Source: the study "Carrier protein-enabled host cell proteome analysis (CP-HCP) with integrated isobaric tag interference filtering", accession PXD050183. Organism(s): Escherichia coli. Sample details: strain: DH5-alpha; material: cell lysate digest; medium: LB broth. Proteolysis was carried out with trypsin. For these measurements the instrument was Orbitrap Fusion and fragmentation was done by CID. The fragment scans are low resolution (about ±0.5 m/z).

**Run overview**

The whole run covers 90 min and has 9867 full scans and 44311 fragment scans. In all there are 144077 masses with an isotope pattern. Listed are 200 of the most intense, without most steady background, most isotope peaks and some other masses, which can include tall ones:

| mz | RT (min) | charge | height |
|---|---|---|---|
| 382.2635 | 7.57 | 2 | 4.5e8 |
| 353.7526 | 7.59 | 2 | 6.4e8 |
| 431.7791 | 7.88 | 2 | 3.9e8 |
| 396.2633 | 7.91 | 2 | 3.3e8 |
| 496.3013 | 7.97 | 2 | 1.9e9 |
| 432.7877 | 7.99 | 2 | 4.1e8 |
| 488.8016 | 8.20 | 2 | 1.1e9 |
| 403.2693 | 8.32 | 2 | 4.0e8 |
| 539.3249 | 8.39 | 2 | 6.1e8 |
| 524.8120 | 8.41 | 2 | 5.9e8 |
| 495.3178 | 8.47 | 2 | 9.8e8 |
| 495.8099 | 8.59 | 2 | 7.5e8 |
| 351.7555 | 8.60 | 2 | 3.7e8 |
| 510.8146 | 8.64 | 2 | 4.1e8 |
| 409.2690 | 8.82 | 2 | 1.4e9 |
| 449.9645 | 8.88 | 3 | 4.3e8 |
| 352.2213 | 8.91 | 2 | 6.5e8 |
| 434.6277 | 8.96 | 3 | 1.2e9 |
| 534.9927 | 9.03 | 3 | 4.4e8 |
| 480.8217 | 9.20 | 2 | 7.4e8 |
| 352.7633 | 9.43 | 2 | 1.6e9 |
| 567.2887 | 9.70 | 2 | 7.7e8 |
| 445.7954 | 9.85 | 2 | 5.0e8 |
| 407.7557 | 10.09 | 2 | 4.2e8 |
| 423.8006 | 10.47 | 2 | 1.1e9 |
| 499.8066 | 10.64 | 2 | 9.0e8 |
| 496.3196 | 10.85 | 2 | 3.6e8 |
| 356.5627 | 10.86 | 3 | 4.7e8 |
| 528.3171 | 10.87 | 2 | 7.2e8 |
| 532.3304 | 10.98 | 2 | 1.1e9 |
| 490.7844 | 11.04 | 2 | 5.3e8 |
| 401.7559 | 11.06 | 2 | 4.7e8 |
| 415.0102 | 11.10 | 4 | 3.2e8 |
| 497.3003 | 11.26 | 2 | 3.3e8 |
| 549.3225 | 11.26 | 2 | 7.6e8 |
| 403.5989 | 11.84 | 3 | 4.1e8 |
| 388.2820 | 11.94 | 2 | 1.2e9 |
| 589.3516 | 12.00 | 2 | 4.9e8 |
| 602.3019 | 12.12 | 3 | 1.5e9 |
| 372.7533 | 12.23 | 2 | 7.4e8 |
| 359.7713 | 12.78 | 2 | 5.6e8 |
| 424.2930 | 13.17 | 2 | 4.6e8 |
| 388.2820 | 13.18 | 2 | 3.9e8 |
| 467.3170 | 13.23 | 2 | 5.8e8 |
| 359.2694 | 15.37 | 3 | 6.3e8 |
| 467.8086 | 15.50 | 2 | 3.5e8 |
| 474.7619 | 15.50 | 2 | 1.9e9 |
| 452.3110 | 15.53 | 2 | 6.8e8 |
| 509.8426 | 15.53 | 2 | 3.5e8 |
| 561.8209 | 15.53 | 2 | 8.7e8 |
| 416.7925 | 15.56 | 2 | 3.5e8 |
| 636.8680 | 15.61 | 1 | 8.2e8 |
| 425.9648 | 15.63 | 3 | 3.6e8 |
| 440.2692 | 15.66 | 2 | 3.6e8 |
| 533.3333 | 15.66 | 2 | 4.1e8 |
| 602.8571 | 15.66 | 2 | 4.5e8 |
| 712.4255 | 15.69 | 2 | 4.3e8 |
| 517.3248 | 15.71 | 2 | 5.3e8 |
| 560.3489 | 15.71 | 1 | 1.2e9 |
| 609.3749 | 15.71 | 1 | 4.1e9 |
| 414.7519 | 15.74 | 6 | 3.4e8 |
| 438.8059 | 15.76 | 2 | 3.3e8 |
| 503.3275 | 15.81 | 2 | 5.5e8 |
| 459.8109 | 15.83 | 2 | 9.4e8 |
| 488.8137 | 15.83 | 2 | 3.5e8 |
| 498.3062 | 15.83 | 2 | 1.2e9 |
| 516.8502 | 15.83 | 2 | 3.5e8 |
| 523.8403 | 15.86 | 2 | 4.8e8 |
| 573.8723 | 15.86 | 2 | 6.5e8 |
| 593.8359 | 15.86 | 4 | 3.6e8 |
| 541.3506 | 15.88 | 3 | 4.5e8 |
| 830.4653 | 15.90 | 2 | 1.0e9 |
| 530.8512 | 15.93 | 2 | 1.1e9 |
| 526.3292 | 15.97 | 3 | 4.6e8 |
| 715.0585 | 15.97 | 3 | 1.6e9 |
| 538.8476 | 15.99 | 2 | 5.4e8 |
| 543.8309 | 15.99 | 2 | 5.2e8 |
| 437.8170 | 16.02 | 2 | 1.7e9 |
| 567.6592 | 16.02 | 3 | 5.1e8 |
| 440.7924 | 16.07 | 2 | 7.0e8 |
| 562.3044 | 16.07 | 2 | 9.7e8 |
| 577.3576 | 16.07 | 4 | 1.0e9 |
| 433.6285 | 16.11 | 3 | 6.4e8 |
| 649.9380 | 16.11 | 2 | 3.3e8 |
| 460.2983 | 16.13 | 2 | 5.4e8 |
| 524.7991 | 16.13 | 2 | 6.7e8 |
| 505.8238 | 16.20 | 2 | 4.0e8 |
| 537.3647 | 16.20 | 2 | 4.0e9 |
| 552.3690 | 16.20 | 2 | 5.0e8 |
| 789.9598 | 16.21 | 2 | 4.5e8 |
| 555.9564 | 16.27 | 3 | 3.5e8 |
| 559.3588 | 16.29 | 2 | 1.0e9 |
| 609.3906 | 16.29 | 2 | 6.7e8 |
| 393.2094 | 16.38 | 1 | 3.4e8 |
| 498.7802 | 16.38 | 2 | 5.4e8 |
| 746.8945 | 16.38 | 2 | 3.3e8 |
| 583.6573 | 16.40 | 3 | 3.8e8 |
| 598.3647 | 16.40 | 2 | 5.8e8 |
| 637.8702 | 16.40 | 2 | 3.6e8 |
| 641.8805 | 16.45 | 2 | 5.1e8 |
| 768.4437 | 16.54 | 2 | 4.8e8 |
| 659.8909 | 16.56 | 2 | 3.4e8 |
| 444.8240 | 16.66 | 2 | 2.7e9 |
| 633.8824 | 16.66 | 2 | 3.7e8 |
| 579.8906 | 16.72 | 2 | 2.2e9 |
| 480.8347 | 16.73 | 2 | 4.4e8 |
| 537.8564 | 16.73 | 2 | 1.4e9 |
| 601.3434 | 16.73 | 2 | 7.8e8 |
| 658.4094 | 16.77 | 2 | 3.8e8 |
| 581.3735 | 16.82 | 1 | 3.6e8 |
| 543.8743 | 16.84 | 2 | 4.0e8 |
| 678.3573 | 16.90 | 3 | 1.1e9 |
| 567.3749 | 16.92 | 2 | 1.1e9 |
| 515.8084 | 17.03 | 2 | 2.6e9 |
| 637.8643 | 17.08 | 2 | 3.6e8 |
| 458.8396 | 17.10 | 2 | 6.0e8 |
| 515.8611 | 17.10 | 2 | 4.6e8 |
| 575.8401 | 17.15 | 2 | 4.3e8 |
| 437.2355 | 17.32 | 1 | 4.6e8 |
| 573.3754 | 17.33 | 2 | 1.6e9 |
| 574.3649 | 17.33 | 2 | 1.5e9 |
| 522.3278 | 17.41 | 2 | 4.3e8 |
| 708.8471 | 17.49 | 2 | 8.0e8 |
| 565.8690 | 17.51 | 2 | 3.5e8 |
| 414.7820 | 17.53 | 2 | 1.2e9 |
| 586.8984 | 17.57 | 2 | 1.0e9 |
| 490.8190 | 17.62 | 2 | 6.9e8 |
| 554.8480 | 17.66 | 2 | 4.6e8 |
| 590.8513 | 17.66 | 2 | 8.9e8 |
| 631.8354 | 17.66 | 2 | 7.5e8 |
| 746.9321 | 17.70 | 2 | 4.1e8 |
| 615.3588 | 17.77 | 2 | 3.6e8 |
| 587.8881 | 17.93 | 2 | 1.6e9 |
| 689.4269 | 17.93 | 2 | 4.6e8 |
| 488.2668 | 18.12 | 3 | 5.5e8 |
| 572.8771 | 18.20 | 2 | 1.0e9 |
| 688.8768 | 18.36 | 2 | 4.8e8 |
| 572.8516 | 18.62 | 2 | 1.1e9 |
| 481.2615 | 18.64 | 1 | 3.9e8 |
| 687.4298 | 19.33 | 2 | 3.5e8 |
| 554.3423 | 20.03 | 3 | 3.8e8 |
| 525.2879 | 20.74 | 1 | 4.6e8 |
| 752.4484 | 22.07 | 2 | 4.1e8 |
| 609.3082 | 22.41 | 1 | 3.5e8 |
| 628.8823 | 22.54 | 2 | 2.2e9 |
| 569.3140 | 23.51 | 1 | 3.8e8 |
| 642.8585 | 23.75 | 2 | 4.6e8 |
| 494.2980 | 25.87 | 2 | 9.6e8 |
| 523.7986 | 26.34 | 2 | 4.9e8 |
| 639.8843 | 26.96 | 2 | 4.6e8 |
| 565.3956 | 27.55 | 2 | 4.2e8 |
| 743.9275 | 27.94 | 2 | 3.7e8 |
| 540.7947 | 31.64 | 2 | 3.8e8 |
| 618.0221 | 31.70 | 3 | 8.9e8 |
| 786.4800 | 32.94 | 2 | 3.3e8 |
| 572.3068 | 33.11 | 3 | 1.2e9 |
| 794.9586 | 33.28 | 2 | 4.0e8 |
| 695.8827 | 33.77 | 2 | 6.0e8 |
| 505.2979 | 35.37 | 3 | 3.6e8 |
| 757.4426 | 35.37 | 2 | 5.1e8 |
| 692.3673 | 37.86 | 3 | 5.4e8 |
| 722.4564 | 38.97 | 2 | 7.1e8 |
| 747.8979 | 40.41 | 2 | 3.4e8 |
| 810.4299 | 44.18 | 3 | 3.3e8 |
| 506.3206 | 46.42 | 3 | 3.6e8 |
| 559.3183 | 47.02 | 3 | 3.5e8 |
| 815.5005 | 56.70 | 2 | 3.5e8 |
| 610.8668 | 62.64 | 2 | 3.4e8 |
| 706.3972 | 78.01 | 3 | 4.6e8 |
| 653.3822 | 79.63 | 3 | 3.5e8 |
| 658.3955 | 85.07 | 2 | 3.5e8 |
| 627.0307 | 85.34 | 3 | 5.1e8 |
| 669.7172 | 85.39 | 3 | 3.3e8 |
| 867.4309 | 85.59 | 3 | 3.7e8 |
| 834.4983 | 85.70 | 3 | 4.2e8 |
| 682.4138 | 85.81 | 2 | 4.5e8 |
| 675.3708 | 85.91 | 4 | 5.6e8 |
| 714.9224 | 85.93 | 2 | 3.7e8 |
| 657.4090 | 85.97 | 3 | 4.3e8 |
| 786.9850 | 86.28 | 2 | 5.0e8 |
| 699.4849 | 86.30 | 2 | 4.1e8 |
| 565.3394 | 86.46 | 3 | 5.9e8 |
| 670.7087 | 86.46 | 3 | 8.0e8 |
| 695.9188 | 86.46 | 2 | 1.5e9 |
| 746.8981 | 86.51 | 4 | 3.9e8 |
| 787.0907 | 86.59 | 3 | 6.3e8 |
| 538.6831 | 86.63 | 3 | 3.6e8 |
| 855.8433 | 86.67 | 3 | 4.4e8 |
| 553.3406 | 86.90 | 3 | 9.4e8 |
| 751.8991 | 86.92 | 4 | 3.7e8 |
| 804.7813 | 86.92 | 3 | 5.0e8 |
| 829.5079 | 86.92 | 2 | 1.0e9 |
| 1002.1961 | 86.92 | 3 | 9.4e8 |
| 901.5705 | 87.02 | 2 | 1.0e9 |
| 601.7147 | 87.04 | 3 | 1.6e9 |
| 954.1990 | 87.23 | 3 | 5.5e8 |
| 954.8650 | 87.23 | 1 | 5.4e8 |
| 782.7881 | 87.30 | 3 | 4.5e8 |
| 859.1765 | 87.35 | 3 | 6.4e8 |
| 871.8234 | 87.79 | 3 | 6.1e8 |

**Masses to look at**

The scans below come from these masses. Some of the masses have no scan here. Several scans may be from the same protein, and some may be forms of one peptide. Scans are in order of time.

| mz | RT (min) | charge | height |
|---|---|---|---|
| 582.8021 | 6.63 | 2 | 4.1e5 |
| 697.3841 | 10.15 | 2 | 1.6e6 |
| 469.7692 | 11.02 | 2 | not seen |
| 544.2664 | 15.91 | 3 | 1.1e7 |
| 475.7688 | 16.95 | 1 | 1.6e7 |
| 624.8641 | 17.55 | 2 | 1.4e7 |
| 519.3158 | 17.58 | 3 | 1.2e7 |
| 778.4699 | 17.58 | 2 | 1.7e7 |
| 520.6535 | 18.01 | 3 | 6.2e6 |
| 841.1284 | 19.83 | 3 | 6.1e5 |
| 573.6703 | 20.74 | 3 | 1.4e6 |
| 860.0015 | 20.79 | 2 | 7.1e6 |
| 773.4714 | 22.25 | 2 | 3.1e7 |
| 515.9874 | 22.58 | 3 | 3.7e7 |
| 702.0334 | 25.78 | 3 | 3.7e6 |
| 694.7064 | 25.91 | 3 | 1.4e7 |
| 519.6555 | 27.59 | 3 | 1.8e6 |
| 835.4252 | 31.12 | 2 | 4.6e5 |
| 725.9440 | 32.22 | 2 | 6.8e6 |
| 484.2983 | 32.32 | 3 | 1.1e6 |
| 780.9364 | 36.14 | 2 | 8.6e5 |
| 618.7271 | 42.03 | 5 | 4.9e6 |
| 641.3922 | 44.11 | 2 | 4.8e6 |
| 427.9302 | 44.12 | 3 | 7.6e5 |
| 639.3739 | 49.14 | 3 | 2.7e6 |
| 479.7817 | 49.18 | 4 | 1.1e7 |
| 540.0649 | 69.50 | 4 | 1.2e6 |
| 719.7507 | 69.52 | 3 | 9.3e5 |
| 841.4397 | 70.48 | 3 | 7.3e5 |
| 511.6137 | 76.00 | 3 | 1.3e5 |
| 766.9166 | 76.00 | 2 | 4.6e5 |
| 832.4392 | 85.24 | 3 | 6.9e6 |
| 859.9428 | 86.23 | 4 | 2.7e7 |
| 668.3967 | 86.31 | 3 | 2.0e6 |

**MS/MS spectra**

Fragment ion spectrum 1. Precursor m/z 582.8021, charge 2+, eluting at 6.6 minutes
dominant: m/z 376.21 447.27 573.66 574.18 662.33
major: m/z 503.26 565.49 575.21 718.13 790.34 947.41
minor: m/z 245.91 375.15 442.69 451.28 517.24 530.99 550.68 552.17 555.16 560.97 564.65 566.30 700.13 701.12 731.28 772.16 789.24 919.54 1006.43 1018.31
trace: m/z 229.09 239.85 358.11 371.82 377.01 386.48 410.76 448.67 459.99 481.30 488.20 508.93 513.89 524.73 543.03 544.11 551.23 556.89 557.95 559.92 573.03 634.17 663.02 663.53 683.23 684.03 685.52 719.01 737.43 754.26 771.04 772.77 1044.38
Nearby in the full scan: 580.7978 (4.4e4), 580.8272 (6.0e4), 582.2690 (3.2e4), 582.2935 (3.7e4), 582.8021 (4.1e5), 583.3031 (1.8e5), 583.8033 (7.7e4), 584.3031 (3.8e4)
Assignments:
ion	m/z
y1	376.21
y2	447.27
y4	662.33
y5	790.34
y6	919.54
y7 2+	517.24
b2	245.91
b3	375.15
b4	503.26
b6	718.13
b7	789.24
b2-NH3	229.09
b5-NH3	573.03
b6-H2O	700.13
b6-NH3	701.12
b7-NH3	772.16
prec-H2O 2+	573.66
b6 isotope	719.01
Best match: MNEQSQAK(tmt)
P(correct): 0.99

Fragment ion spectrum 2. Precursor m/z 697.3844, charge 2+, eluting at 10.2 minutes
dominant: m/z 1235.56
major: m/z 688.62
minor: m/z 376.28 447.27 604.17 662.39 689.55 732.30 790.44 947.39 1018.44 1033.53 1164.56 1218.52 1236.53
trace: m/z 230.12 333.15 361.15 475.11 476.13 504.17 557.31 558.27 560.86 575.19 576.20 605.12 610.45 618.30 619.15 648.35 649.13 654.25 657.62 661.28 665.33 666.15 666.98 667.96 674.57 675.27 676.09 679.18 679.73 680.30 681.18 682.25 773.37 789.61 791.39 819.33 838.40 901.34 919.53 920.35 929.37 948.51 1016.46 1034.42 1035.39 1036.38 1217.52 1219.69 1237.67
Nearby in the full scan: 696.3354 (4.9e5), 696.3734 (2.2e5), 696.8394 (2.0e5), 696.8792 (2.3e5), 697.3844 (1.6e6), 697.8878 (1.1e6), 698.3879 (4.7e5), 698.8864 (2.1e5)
Compared with scan 1, the neutral mass is about 229.16 Da heavier. The peaks in common include that scan's y1, y2, y4, y5 and y6. Moved by the same mass: scan 1's b2 to 475.11, b3 to 604.17, b4 to 732.30, b6 to 947.39, b7 to 1018.44.
Assignments:
ion	m/z
y1	376.28
y2	447.27
y3	575.19
y4	662.39
y5	790.44
y6	919.53
y7	1033.53
b1	361.15
b2	475.11
b3	604.17
b4	732.30
b5	819.33
b6	947.39
b7	1018.44
y3-H2O	557.31
y5-NH3	773.37
y7-NH3	1016.46
b6-H2O	929.37
a1	333.15
prec-H2O 2+	688.62
b2 isotope	476.13
b3 isotope	605.12
y6 isotope	920.35
b6 isotope	948.51
y7 isotope	1034.42
Best match: (tmt)-MNEQSQAK(tmt)
P(correct): 0.99

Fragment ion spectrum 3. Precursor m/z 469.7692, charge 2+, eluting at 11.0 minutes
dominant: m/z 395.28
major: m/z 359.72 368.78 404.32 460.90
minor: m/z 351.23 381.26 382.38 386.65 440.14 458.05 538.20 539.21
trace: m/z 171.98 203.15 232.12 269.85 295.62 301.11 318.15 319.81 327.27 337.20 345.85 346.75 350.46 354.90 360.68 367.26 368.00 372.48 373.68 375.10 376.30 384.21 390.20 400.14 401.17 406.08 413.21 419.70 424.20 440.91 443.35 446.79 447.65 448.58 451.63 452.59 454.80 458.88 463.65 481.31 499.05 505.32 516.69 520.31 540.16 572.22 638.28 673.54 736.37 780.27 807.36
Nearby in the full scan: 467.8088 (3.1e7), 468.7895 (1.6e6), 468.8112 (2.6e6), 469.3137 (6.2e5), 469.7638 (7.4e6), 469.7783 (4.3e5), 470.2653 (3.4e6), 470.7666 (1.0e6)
Assignments:
ion	m/z
y2	203.15
y4	401.17
y5	458.05
y6	572.22
b1	367.26
b2	481.31
b3	538.20
b5	736.37
b5 2+	368.78
b6 2+	404.32
y5-H2O	440.14
prec-H2O 2+	460.90
y5 isotope	458.88
Best match: (tmt)-HNGPTAL
P(correct): 0.98

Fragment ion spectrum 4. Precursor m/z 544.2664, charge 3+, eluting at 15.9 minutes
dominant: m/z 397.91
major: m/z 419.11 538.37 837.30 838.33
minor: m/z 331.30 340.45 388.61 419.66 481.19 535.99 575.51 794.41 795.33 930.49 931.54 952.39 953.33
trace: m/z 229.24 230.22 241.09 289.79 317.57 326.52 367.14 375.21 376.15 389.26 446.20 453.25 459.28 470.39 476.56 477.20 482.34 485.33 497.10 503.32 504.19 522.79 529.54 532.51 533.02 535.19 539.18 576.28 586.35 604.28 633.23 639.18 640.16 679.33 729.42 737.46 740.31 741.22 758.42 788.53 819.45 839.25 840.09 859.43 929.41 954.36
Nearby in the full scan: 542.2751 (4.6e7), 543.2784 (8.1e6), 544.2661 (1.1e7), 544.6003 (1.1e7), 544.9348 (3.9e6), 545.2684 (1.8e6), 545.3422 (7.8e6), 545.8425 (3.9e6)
Assignments:
ion	m/z
y4	639.18
y5	740.31
y6	837.30
y6 2+	419.11
y7	952.39
y9 2+	575.51
b1	367.14
b2	481.19
b2 2+	241.09
b4	679.33
b4 2+	340.45
b5	794.41
b5 2+	397.91
b6 2+	446.20
b5-H2O 2+	388.61
prec-H2O 3+	538.37
b2 isotope	482.34
y4 isotope	640.16
b5 isotope	795.33
y6 isotope	838.33
y7 isotope	953.33
Best match: (tmt)-HNPTDPTWYDR
P(correct): 0.99

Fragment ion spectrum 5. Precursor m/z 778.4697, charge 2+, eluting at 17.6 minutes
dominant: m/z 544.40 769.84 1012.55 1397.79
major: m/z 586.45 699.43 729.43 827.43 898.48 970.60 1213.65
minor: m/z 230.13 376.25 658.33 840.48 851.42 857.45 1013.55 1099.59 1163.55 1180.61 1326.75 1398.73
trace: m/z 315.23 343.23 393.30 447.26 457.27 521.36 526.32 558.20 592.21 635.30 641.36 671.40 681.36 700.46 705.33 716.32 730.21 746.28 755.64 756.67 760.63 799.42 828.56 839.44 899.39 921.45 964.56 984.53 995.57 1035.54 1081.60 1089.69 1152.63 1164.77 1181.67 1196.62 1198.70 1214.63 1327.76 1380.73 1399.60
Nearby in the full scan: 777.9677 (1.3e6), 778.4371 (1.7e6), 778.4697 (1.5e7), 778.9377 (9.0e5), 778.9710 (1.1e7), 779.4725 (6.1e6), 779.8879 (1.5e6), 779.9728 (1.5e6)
Assignments:
ion	m/z
y1	376.25
y2	447.26
y3	544.40
y4	658.33
y5	729.43
y6	857.45
y7	970.60
y8	1099.59
y9	1213.65
b1	343.23
b2	457.27
b3	586.45
b4	699.43
b5	827.43
b6	898.48
b7	1012.55
b9	1180.61
y3-H2O	526.32
y4-NH3	641.36
y6-H2O	839.44
y6-NH3	840.48
y9-NH3	1196.62
b4-H2O	681.36
b7-NH3	995.57
b9-NH3	1163.55
a1	315.23
a3	558.20
a4	671.40
a5	799.42
a7	984.53
a9	1152.63
y8-H2O or a8	1081.60
prec-H2O 2+	769.84
b4 isotope	700.46
b5 isotope	828.56
b6 isotope	899.39
b7 isotope	1013.55
b9 isotope	1181.67
y9 isotope	1214.63
Best match: (tmt)-INELQANPAK(tmt)
P(correct): 0.99

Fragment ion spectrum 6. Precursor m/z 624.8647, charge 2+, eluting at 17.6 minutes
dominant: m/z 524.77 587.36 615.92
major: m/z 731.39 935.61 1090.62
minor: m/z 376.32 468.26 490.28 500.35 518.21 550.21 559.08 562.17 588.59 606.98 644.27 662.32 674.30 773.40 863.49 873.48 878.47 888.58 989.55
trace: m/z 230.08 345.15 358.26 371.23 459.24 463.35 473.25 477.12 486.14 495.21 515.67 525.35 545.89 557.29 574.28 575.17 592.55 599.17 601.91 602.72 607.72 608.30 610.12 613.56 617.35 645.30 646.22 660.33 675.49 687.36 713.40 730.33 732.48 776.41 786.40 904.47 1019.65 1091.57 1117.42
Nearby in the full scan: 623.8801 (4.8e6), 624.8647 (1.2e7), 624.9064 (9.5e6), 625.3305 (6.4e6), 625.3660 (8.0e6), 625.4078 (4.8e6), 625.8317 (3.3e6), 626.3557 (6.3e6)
Assignments:
ion	m/z
y1	376.32
y2	490.28
y3	587.36
y4	674.30
y5	731.39
y6	878.47
y7	935.61
y7 2+	468.26
y8 2+	524.77
y9 2+	574.28
b4	371.23
b5	518.21
b6	575.17
b7	662.32
b9	873.48
y1-H2O	358.26
y2-NH3	473.25
y5-H2O	713.40
y7-H2O 2+	459.24
b5-H2O	500.35
b6-H2O	557.29
b7-H2O	644.27
prec-H2O 2+	615.92
b7-H2O isotope	645.30
y4 isotope	675.49
y5 isotope	732.48
Best match: TVIGFGSPNK(tmt)
P(correct): 0.99

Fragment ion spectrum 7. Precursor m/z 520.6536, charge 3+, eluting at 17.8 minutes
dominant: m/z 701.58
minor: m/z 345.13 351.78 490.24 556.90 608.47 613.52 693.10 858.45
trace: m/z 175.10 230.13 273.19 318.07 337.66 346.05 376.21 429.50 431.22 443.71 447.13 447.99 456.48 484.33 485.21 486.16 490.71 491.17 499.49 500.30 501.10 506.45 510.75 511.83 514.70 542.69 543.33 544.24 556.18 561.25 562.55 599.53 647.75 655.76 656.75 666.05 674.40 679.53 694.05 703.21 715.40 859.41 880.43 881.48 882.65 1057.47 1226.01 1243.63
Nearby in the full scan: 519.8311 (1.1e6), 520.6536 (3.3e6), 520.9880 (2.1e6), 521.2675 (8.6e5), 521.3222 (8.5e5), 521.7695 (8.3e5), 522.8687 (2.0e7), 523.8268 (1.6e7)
Assignments:
ion	m/z
y1	175.10
y4	561.25
y5 2+	337.66
y7	858.45
y8 2+	608.47
b1	345.13
b2 2+	351.78
b4 2+	443.71
b5 2+	500.30
b6 2+	556.90
b7 2+	613.52
b8 2+	693.10
y2-NH3	318.07
prec-H2O 3+	514.70
y7 isotope	859.41
Best match: (tmt)-DK(tmt)PSLIIC(cam)R
P(correct): 0.99

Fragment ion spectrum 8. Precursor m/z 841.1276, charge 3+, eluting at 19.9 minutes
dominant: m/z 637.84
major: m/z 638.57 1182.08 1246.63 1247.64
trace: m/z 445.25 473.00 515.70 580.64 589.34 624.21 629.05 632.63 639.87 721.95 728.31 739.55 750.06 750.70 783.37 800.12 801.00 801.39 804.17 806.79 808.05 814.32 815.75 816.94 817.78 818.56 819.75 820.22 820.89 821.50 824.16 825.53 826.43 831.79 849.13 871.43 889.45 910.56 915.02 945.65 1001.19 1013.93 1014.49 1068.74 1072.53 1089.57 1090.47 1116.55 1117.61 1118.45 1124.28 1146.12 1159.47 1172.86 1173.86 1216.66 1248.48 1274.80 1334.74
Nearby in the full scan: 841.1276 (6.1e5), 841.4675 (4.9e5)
Assignments:
ion	m/z
b8	1274.80
b8 2+	637.84
b10 2+	721.95
b12 2+	808.05
b15 2+	1014.49
b18 2+	1173.86
b17-NH3 2+	1116.55
a3	445.25
Best match: (tmt)-GSVSLK(tmt)EDPAGN(deam)YIHYGVR
P(correct): 0.45
Also possible: (tmt)-GSVSLK(tmt)EDPAGNYIHYGVR at M+1, probability 0.45

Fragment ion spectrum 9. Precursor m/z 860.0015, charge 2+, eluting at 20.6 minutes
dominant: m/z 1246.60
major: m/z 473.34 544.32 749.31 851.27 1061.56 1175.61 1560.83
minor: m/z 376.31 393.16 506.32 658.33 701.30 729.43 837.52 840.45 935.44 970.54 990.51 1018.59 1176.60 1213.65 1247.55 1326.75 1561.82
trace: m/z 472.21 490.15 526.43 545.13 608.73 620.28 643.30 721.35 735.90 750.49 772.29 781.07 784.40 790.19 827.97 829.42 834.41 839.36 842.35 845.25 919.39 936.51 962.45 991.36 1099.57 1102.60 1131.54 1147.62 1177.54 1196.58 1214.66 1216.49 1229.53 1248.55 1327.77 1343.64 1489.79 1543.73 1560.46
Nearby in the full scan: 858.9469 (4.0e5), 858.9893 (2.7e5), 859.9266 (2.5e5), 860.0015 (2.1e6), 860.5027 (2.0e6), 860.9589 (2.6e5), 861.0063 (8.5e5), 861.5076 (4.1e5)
Relative to scan 5, this peptide measures about 163.06 Da heavier. Shared peaks include scan 5's y1, y3, y4, y5, y7, y8 and y9. Moved by the same mass: scan 5's b1 to 506.32 (b2 here), b2 to 620.28 (b3 here), b3 to 749.31 (b4 here), b5 to 990.51 (b6 here), b6 to 1061.56 (b7 here).
Assignments:
ion	m/z
y1	376.31
y3	544.32
y4	658.33
y5	729.43
y7	970.54
y8	1099.57
y9	1213.65
y10	1326.75
b1	393.16
b2	506.32
b3	620.28
b4	749.31
b6	990.51
b7	1061.56
b8	1175.61
b10	1343.64
y6-NH3	840.45
y9-NH3	1196.58
a4	721.35
a5	834.41
a6	962.45
a8	1147.62
prec-H2O 2+	851.27
y3 isotope	545.13
b4 isotope	750.49
b6 isotope	991.36
b8 isotope	1176.60
y9 isotope	1214.66
y10 isotope	1327.77
Best match: (tmt)-YINELQANPAK(tmt)
P(correct): 0.95

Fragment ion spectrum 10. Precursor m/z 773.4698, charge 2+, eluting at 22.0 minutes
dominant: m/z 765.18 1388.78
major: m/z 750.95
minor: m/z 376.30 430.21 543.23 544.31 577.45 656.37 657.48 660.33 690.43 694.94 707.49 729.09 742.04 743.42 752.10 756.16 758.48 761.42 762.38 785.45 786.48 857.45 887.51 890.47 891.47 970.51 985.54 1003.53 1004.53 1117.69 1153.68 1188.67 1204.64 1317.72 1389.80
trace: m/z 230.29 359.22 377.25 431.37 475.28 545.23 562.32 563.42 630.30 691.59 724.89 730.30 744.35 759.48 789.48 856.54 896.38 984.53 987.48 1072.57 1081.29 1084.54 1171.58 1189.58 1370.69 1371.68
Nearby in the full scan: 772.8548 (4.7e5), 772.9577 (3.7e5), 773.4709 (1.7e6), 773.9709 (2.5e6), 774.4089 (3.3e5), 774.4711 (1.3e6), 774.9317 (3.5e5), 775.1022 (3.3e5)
Assignments:
ion	m/z
y1	376.30
y2	475.28
y3	562.32
y4	690.43
y5	761.42
y6	890.47
y7	1003.53
b2	430.21
b3	543.23
b4	656.37
b5	785.45
b6	856.54
b7	984.53
y5-H2O	743.42
y7-H2O	985.54
b9-NH3	1153.68
b1 or y1-NH3	359.22
y1 isotope	377.25
y4 isotope	691.59
Best match: (tmt)-EAILEAQSVK(tmt)
P(correct): 0.99

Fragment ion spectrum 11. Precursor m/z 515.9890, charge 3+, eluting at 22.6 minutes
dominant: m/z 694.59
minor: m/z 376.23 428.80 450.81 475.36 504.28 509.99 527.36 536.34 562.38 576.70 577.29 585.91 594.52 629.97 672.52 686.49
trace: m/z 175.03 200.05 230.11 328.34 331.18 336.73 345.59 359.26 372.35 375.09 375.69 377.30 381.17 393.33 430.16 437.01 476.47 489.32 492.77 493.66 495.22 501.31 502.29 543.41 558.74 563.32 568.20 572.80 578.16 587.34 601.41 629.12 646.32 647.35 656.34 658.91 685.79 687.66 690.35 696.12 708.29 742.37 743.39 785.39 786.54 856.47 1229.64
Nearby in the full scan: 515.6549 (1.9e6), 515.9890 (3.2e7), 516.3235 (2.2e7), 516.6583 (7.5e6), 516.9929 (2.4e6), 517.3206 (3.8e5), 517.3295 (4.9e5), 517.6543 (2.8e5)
Same neutral mass as scan 10, at another charge. Recurring here: scan 10's b2, b3, b4, b5, b6, y1, y2 and y3.
Assignments:
ion	m/z
y1	376.23
y2	475.36
y3	562.38
y7 2+	502.29
y8 2+	558.74
y9 2+	594.52
b2	430.16
b3	543.41
b4	656.34
b5	785.39
b5 2+	393.33
b6	856.47
b6 2+	428.80
b7 2+	492.77
b8 2+	536.34
y4-H2O	672.52
y5-H2O 2+	372.35
b8-H2O 2+	527.36
b9-H2O 2+	576.70
prec-H2O 3+	509.99
y1 isotope	377.30
y2 isotope	476.47
y3 isotope	563.32
b5 isotope	786.54
Best match: (tmt)-EAILEAQSVK(tmt)
P(correct): 0.90

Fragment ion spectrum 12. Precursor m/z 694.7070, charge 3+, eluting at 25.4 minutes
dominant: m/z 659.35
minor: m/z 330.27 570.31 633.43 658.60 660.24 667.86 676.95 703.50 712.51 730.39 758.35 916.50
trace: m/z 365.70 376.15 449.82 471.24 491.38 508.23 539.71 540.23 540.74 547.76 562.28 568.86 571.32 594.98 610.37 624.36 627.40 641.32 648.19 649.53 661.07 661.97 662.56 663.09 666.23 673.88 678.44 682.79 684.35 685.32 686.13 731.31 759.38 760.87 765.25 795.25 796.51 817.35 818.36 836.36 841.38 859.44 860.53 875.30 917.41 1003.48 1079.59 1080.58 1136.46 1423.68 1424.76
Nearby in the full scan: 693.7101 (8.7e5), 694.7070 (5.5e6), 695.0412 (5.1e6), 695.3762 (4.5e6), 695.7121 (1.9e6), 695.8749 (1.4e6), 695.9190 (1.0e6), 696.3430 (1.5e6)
Assignments:
ion	m/z
y1	376.15
y2	491.38
y3	562.28
y4	659.35
y5	730.39
y5 2+	365.70
y6	817.35
y8	1003.48
b3	471.24
b4	570.31
b5	627.40
b6	758.35
b7	859.44
b8	916.50
b9	1079.59
b9 2+	540.23
b10	1136.46
b10 2+	568.86
b11 2+	633.43
b12 2+	676.95
b13	1423.68
b13 2+	712.51
b14 2+	760.87
b15 2+	796.51
y4-H2O	641.32
b8-H2O 2+	449.82
b11-H2O 2+	624.36
b12-H2O 2+	667.86
b13-H2O 2+	703.50
y4 2+ or a2	330.27
b4 isotope	571.32
y4 isotope	660.24
y5 isotope	731.31
b6 isotope	759.38
y6 isotope	818.36
b7 isotope	860.53
b8 isotope	917.41
b9 isotope	1080.58
b13 isotope	1424.76
Best match: (tmt)-GAIVGMTGYGESAPADK(tmt)
P(correct): 0.99

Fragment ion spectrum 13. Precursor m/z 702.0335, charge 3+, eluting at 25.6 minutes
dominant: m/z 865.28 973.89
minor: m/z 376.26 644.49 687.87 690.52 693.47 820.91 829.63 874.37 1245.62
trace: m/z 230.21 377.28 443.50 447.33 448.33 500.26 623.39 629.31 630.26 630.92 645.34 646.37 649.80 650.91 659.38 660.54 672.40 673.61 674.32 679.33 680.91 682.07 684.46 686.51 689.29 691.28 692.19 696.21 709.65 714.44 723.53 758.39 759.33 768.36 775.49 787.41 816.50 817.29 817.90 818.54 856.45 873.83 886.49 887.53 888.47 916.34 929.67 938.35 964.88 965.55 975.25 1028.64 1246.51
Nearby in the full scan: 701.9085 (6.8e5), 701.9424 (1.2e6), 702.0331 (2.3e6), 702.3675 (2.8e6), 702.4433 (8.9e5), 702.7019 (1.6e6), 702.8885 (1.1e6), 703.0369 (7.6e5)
Assignments:
ion	m/z
y1	376.26
y4	659.38
y10	1245.62
y10 2+	623.39
y15 2+	874.37
b6	758.39
b11 2+	644.49
b12 2+	687.87
b13 2+	723.53
b16 2+	865.28
y1 isotope	377.28
y4 isotope	660.54
y10 isotope	1246.51
Best match: (tmt)-GAIVGMTGYGESAPADK(tmt) and a sodium ion in place of a proton (+21.982 Da), position not fixed by the fragments
P(correct): 0.40

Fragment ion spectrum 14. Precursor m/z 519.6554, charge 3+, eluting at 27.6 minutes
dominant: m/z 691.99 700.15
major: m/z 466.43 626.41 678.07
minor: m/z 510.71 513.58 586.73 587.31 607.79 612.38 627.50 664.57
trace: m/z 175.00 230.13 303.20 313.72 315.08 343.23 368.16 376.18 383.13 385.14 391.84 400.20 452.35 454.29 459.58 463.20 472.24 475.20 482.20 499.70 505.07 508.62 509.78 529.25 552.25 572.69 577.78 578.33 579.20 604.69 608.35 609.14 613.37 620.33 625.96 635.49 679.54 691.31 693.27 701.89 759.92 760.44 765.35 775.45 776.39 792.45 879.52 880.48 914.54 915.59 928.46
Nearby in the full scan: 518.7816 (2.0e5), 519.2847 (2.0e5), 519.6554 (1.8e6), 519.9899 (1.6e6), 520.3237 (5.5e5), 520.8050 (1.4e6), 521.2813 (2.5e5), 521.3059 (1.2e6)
Assignments:
ion	m/z
y1	175.00
y3	385.14
y4	472.24
y5	529.25
y6	626.41
y6 2+	313.72
y7 2+	391.84
y11 2+	607.79
b1	343.23
b2	400.20
b4	612.38
b5	775.45
b6 2+	466.43
b9 2+	586.73
b10 2+	635.49
b11 2+	691.99
y4-H2O	454.29
b4 isotope	613.37
y6 isotope	627.50
Best match: (tmt)-IGLVYRPGSPLR
P(correct): 0.99

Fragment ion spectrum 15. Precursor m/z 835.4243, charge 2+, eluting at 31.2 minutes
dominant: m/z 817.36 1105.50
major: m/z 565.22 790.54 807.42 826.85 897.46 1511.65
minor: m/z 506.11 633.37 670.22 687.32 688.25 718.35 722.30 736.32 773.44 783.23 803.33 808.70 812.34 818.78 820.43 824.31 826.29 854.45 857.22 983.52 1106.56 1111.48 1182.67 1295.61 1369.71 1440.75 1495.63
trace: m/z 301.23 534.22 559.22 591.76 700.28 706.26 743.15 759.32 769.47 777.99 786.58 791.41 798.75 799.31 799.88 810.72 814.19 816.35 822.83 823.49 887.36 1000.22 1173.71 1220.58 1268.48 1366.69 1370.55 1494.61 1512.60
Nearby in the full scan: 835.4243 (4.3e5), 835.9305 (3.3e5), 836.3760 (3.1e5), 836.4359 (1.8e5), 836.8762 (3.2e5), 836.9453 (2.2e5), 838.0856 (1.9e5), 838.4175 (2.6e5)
Assignments:
ion	m/z
y5	559.22
y6	687.32
y7	816.35
y8	887.36
y10	1105.50
y11	1220.58
b3	565.22
b5	783.23
b6	854.45
b7	983.52
b8	1111.48
b10	1295.61
b11	1366.69
b12	1495.63
y7-NH3	799.31
prec-H2O 2+	826.85
y10 isotope	1106.56
Best match: (tmt)-GYDAFAEQALAER
P(correct): 0.99

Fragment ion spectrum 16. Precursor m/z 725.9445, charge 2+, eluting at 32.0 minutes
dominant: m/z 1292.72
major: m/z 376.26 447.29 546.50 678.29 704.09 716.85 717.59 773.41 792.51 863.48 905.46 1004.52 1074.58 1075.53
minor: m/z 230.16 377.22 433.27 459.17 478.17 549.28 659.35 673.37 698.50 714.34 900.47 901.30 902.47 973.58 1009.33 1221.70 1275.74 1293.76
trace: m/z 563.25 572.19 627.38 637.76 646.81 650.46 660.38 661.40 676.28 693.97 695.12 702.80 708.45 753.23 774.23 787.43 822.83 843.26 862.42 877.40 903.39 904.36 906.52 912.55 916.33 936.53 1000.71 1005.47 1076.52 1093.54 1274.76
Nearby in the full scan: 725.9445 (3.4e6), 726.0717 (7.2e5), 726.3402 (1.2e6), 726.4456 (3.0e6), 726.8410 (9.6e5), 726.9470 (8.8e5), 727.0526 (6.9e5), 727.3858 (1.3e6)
Assignments:
ion	m/z
y1	376.26
y2	447.29
y3	546.50
y4	659.35
y5	773.41
y7	973.58
y8	1074.58
b1	377.22
b2	478.17
b3	549.28
b4	678.29
b5	792.51
b6	905.46
b7	1004.52
a6	877.40
prec-H2O 2+	716.85
y5 isotope	774.23
b6 isotope	906.52
b7 isotope	1005.47
Best match: (tmt)-FTAENIVAK(tmt)
P(correct): 0.99

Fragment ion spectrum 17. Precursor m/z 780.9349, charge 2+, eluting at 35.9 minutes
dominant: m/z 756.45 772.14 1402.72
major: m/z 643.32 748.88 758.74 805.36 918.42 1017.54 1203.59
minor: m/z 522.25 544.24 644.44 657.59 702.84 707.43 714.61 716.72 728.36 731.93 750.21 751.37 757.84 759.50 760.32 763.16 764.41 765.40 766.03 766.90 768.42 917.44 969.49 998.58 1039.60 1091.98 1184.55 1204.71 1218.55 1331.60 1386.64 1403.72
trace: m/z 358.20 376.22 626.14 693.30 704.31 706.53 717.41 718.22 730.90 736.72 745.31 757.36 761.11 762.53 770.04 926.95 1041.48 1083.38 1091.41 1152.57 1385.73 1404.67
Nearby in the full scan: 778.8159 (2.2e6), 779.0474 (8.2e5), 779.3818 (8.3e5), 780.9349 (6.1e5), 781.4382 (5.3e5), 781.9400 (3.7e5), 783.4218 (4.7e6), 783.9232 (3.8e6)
Assignments:
ion	m/z
y4	522.25
y7	805.36
y8	918.42
y9	1017.54
y11	1203.59
b1	358.20
b3	544.24
b4	643.32
b5	756.45
b8	1039.60
b9	1152.57
b11	1386.64
b4-NH3	626.14
a5	728.36
prec-H2O 2+	772.14
b4 isotope	644.44
b5 isotope	757.36
y11 isotope	1204.71
Best match: (tmt)-QGEVIPGEISFR
P(correct): 0.99

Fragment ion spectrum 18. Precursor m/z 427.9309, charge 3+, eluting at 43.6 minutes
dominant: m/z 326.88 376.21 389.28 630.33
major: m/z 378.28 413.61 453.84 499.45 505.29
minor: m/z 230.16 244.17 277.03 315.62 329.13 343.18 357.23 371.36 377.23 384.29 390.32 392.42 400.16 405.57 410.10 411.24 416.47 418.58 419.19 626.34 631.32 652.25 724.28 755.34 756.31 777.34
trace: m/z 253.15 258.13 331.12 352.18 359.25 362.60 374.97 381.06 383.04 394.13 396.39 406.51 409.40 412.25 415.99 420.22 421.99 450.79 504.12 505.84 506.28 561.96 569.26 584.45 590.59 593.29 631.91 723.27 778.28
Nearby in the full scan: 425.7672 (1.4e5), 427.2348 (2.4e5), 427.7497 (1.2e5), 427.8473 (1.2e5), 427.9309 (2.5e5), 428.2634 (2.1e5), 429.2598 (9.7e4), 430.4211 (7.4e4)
Assignments:
ion	m/z
y1	376.21
y2	505.29
y2 2+	253.15
y3	652.25
y3 2+	326.88
y4 2+	392.42
b2	400.16
b4	630.33
b4 2+	315.62
b5	777.34
b5 2+	389.28
b6 2+	453.84
prec-H2O 3+	421.99
y1 isotope	377.23
b4 isotope	631.32
b5 isotope	778.28
Best match: (tmt)-GIVMFEK(tmt)
P(correct): 0.95

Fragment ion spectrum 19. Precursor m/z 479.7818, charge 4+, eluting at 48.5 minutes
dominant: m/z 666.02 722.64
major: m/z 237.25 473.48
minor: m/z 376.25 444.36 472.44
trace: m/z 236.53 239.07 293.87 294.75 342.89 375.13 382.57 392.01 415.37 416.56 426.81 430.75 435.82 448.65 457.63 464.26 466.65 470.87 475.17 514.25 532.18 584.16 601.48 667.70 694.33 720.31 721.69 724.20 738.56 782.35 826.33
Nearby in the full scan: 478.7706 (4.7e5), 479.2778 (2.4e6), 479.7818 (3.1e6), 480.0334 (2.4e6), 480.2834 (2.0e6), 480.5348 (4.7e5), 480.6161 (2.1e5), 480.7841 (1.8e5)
Assignments:
ion	m/z
y1	376.25
y2	473.48
y2 2+	237.25
b5 2+	430.75
b8 2+	601.48
b10 2+	722.64
y9 3+ or b9 3+	444.36
y9 2+ or b9 2+	666.02
Best match: (tmt)-LGWHHPPFEIPK(tmt)
P(correct): 0.98

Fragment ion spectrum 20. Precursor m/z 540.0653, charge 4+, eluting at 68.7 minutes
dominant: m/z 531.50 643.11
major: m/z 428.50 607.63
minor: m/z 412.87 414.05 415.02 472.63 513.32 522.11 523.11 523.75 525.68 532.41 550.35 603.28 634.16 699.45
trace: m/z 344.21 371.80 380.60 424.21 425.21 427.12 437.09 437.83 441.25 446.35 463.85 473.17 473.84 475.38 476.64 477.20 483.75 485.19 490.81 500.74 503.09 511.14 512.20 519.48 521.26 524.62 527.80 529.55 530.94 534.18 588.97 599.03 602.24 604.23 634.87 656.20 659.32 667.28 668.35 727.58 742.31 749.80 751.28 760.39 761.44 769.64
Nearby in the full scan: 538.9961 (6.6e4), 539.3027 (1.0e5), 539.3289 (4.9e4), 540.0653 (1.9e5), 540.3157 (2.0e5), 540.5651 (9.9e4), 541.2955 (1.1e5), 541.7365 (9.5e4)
Assignments:
ion	m/z
y5 2+	412.87
y7 2+	550.35
y8 2+	607.63
y9 2+	643.11
y10 2+	699.45
y12 3+	519.48
b3	531.50
b5	659.32
b6	760.39
b8 2+	472.63
b10 2+	603.28
b3-H2O	513.32
b3 isotope	532.41
b6 isotope	761.44
Best match: (tmt)-AMVAGTLANFQHPTLK(tmt)
P(correct): 0.99

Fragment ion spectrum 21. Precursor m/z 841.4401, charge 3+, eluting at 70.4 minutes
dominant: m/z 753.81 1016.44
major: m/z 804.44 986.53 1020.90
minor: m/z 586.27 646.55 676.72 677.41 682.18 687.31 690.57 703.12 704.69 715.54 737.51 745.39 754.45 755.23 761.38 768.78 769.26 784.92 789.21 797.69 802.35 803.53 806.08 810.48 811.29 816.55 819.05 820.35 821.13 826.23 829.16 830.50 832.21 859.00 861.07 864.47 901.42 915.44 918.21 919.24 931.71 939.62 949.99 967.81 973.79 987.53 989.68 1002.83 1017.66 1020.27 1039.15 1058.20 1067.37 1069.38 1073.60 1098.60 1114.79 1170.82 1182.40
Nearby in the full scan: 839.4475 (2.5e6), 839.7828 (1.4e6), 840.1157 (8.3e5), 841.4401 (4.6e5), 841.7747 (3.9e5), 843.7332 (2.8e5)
Assignments:
ion	m/z
y6	687.31
y7	816.55
y8	915.44
y9	986.53
y10	1114.79
y14 2+	753.81
y19 2+	989.68
b5	715.54
b7	901.42
b8	1016.44
b9	1073.60
b14 2+	804.44
b18 2+	1039.15
y9 isotope	987.53
Best match: (tmt)-DSIGLGEDGPTHQAVEQLASLR
P(correct): 0.99

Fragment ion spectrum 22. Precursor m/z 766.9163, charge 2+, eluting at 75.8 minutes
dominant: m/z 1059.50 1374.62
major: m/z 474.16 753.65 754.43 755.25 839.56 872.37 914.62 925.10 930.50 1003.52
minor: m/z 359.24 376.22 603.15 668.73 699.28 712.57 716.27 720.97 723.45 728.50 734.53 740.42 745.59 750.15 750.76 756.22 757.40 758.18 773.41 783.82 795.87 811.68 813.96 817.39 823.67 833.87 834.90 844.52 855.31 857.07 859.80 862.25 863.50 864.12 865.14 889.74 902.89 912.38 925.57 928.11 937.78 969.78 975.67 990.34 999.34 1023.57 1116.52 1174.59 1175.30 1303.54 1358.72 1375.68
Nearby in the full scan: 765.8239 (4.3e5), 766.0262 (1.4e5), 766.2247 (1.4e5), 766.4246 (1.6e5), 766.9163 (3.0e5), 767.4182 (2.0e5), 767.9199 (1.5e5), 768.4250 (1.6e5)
Assignments:
ion	m/z
y7	817.39
y8	930.50
y9	1059.50
y10	1174.59
b1	359.24
b2	474.16
b3	603.15
b4	716.27
b5	773.41
b6	872.37
b7	1003.52
b8	1116.52
b10	1358.72
b5-H2O	755.25
b5-H2O isotope	756.22
Best match: (tmt)-EDELGVMLLER
P(correct): 0.99

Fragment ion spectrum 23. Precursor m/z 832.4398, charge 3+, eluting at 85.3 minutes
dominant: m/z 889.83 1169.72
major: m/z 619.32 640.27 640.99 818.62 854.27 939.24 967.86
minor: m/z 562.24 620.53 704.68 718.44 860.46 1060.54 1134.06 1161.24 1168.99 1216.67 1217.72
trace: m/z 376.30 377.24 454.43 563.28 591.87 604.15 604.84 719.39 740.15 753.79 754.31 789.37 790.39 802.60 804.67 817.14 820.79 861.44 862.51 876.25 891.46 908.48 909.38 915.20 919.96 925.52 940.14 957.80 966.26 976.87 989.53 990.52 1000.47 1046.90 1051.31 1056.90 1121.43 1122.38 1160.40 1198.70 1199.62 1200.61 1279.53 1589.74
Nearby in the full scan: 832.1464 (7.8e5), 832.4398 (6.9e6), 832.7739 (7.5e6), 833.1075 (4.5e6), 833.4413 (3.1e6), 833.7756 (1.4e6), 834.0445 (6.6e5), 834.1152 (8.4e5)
Assignments:
ion	m/z
y1	376.30
y2	562.24
y3	619.32
y4	718.44
y5	789.37
y6	860.46
y7	989.53
y9	1216.67
b1	377.24
b8	1279.53
b8 2+	640.27
b9 2+	704.68
b10 2+	753.79
b11 2+	818.62
b12 2+	854.27
b13 2+	889.83
b14 2+	939.24
b15 2+	967.86
y9-NH3	1199.62
y2 isotope	563.28
y4 isotope	719.39
y5 isotope	790.39
y6 isotope	861.44
y9-NH3 isotope	1200.61
Best match: (tmt)-FSTWRPC(cam)DQVEAAVGWK(tmt)
P(correct): 0.99

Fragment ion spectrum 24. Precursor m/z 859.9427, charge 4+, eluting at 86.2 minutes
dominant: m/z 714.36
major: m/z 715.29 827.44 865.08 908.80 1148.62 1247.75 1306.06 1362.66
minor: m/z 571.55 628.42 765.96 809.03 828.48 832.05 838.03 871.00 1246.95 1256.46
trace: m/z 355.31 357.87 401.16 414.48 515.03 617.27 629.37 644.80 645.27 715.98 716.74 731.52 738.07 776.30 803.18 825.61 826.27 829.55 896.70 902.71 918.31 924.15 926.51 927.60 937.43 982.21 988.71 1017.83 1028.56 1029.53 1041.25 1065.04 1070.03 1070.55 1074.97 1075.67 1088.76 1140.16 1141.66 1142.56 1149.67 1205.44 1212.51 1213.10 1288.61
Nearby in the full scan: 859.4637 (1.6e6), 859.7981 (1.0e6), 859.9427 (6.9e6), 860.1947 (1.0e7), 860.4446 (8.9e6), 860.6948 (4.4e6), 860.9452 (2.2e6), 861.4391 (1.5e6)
Assignments:
ion	m/z
y6	617.27
y7	714.36
y7 2+	357.87
y8	827.44
y8 2+	414.48
y9	926.51
y13 2+	731.52
y17 2+	982.21
y19 2+	1074.97
y20 2+	1148.62
b4	628.42
b8	1028.56
b9	1141.66
b10	1288.61
b12 2+	738.07
b15 2+	924.15
b16 2+	988.71
b17 2+	1070.03
b19 2+	1212.51
b20 2+	1256.46
b21 2+	1306.06
b22 2+	1362.66
b20-H2O 2+	1246.95
b9 2+ or y11 2+	571.55
b4 isotope	629.37
y7 isotope	715.29
y8 isotope	828.48
y9 isotope	927.60
b8 isotope	1029.53
Best match: (tmt)-VVSLPSTDIFDAQDEEYRESVLPSNVAAR
P(correct): 0.99

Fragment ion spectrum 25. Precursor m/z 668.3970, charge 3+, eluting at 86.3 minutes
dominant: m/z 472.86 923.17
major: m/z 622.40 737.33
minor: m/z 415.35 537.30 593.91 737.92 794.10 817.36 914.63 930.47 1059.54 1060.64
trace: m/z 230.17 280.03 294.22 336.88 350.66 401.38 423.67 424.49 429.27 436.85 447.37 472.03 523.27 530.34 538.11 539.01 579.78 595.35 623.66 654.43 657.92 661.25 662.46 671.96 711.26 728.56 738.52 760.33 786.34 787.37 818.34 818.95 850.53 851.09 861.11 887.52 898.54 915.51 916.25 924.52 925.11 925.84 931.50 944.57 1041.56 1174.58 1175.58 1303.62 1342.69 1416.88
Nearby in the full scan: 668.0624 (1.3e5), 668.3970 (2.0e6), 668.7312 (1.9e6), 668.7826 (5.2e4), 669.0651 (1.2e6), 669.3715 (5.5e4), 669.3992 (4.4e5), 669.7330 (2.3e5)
Compared with scan 22, this peptide measures about 470.35 Da heavier. Shared peaks include that scan's y7, y8, y9 and y10. Shifted by that mass: that scan's b6 to 1342.69 (b8 here).
Assignments:
ion	m/z
y5	661.25
y6	760.33
y7	817.36
y8	930.47
y9	1059.54
y10	1174.58
y11	1303.62
b1 2+	294.22
b2 2+	350.66
b3 2+	415.35
b4 2+	472.86
b5 2+	537.30
b6 2+	593.91
b7 2+	622.40
b8	1342.69
b8 2+	671.96
b9 2+	737.33
b10 2+	794.10
b11 2+	850.53
y9-H2O	1041.56
prec-H2O 3+	662.46
y7 isotope	818.34
y8 isotope	931.50
y9 isotope	1060.64
y10 isotope	1175.58
Best match: (tmt)-K(tmt)LEDELGVMLLER
P(correct): 0.99

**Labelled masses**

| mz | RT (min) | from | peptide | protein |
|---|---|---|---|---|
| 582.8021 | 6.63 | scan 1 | MNEQSQAK(tmt) | mrp |
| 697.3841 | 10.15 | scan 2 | (tmt)-MNEQSQAK(tmt) | mrp |
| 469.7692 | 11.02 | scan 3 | (tmt)-HNGPTAL | tktB |
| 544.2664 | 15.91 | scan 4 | (tmt)-HNPTDPTWYDR | tktB |
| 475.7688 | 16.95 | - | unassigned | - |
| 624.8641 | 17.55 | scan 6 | TVIGFGSPNK(tmt) | tktB |
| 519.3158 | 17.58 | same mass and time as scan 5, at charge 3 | (tmt)-INELQANPAK(tmt) | tktB |
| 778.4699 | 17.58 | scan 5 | (tmt)-INELQANPAK(tmt) | tktB |
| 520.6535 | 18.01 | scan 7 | (tmt)-DK(tmt)PSLIIC(cam)R | tktB |
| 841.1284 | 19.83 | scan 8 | (tmt)-GSVSLK(tmt)EDPAGN(deam)YIHYGVR (uncertain) | tktB |
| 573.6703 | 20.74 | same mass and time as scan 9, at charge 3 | (tmt)-YINELQANPAK(tmt) | tktB |
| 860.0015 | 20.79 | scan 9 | (tmt)-YINELQANPAK(tmt) | tktB |
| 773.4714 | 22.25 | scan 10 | (tmt)-EAILEAQSVK(tmt) | tktB |
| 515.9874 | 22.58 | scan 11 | (tmt)-EAILEAQSVK(tmt) | tktB |
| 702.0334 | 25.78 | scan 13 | (tmt)-GAIVGMTGYGESAPADK(tmt), carrying a sodium ion in place of a proton (+21.982 Da) at an undetermined site (only a guess) | tktB, if the peptide is right |
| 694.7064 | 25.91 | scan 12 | (tmt)-GAIVGMTGYGESAPADK(tmt) | tktB |
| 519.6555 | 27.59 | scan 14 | (tmt)-IGLVYRPGSPLR | oxyR |
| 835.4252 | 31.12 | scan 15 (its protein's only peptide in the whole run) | (tmt)-GYDAFAEQALAER | priA (rests on one peptide) |
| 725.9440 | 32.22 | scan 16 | (tmt)-FTAENIVAK(tmt) | tktB |
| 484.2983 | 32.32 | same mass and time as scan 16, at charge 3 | (tmt)-FTAENIVAK(tmt) | tktB |
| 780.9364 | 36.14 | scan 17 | (tmt)-QGEVIPGEISFR | mrp |
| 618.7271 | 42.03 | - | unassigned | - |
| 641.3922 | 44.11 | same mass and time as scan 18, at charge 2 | (tmt)-GIVMFEK(tmt) | mrp |
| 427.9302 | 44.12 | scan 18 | (tmt)-GIVMFEK(tmt) | mrp |
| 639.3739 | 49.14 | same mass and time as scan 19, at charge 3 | (tmt)-LGWHHPPFEIPK(tmt) | tktB |
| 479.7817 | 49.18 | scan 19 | (tmt)-LGWHHPPFEIPK(tmt) | tktB |
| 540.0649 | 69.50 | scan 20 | (tmt)-AMVAGTLANFQHPTLK(tmt) | mrp |
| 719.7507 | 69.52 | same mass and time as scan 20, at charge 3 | (tmt)-AMVAGTLANFQHPTLK(tmt) | mrp |
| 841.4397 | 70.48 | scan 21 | (tmt)-DSIGLGEDGPTHQAVEQLASLR | tktB |
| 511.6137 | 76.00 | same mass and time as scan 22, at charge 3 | (tmt)-EDELGVMLLER | oxyR |
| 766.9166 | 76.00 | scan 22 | (tmt)-EDELGVMLLER | oxyR |
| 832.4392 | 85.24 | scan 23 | (tmt)-FSTWRPC(cam)DQVEAAVGWK(tmt) | tktB |
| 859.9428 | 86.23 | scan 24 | (tmt)-VVSLPSTDIFDAQDEEYRESVLPSNVAAR | tktB |
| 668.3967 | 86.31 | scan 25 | (tmt)-K(tmt)LEDELGVMLLER | oxyR |

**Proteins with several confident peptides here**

- Scans 1, 2, 17, 18 and 20: 4 peptides of Iron-sulfur cluster carrier protein (mrp, P0AF08). These scans cover residues 1-8, 15-30, 260-266 and 356-367 of its 369 residues.
- Scans 3, 4, 5, 6, 7, 8, 9, 10, 11, 12, 16, 19, 21, 23 and 24: 14 peptides of Transketolase 2 (tktB, P33570). These scans cover residues 46-56, 225-253, 276-287, 343-353, 391-409, 461-482, 487-503, 509-515, 579-607, 626-642 and 649-657 of its 667 residues. Scan 13 may belong here too.
- Scans 14, 22 and 25: 3 peptides of Hydrogen peroxide-inducible genes activator (oxyR, P0ACQ6). These scans cover residues 38-50 and 268-279 of its 305 residues.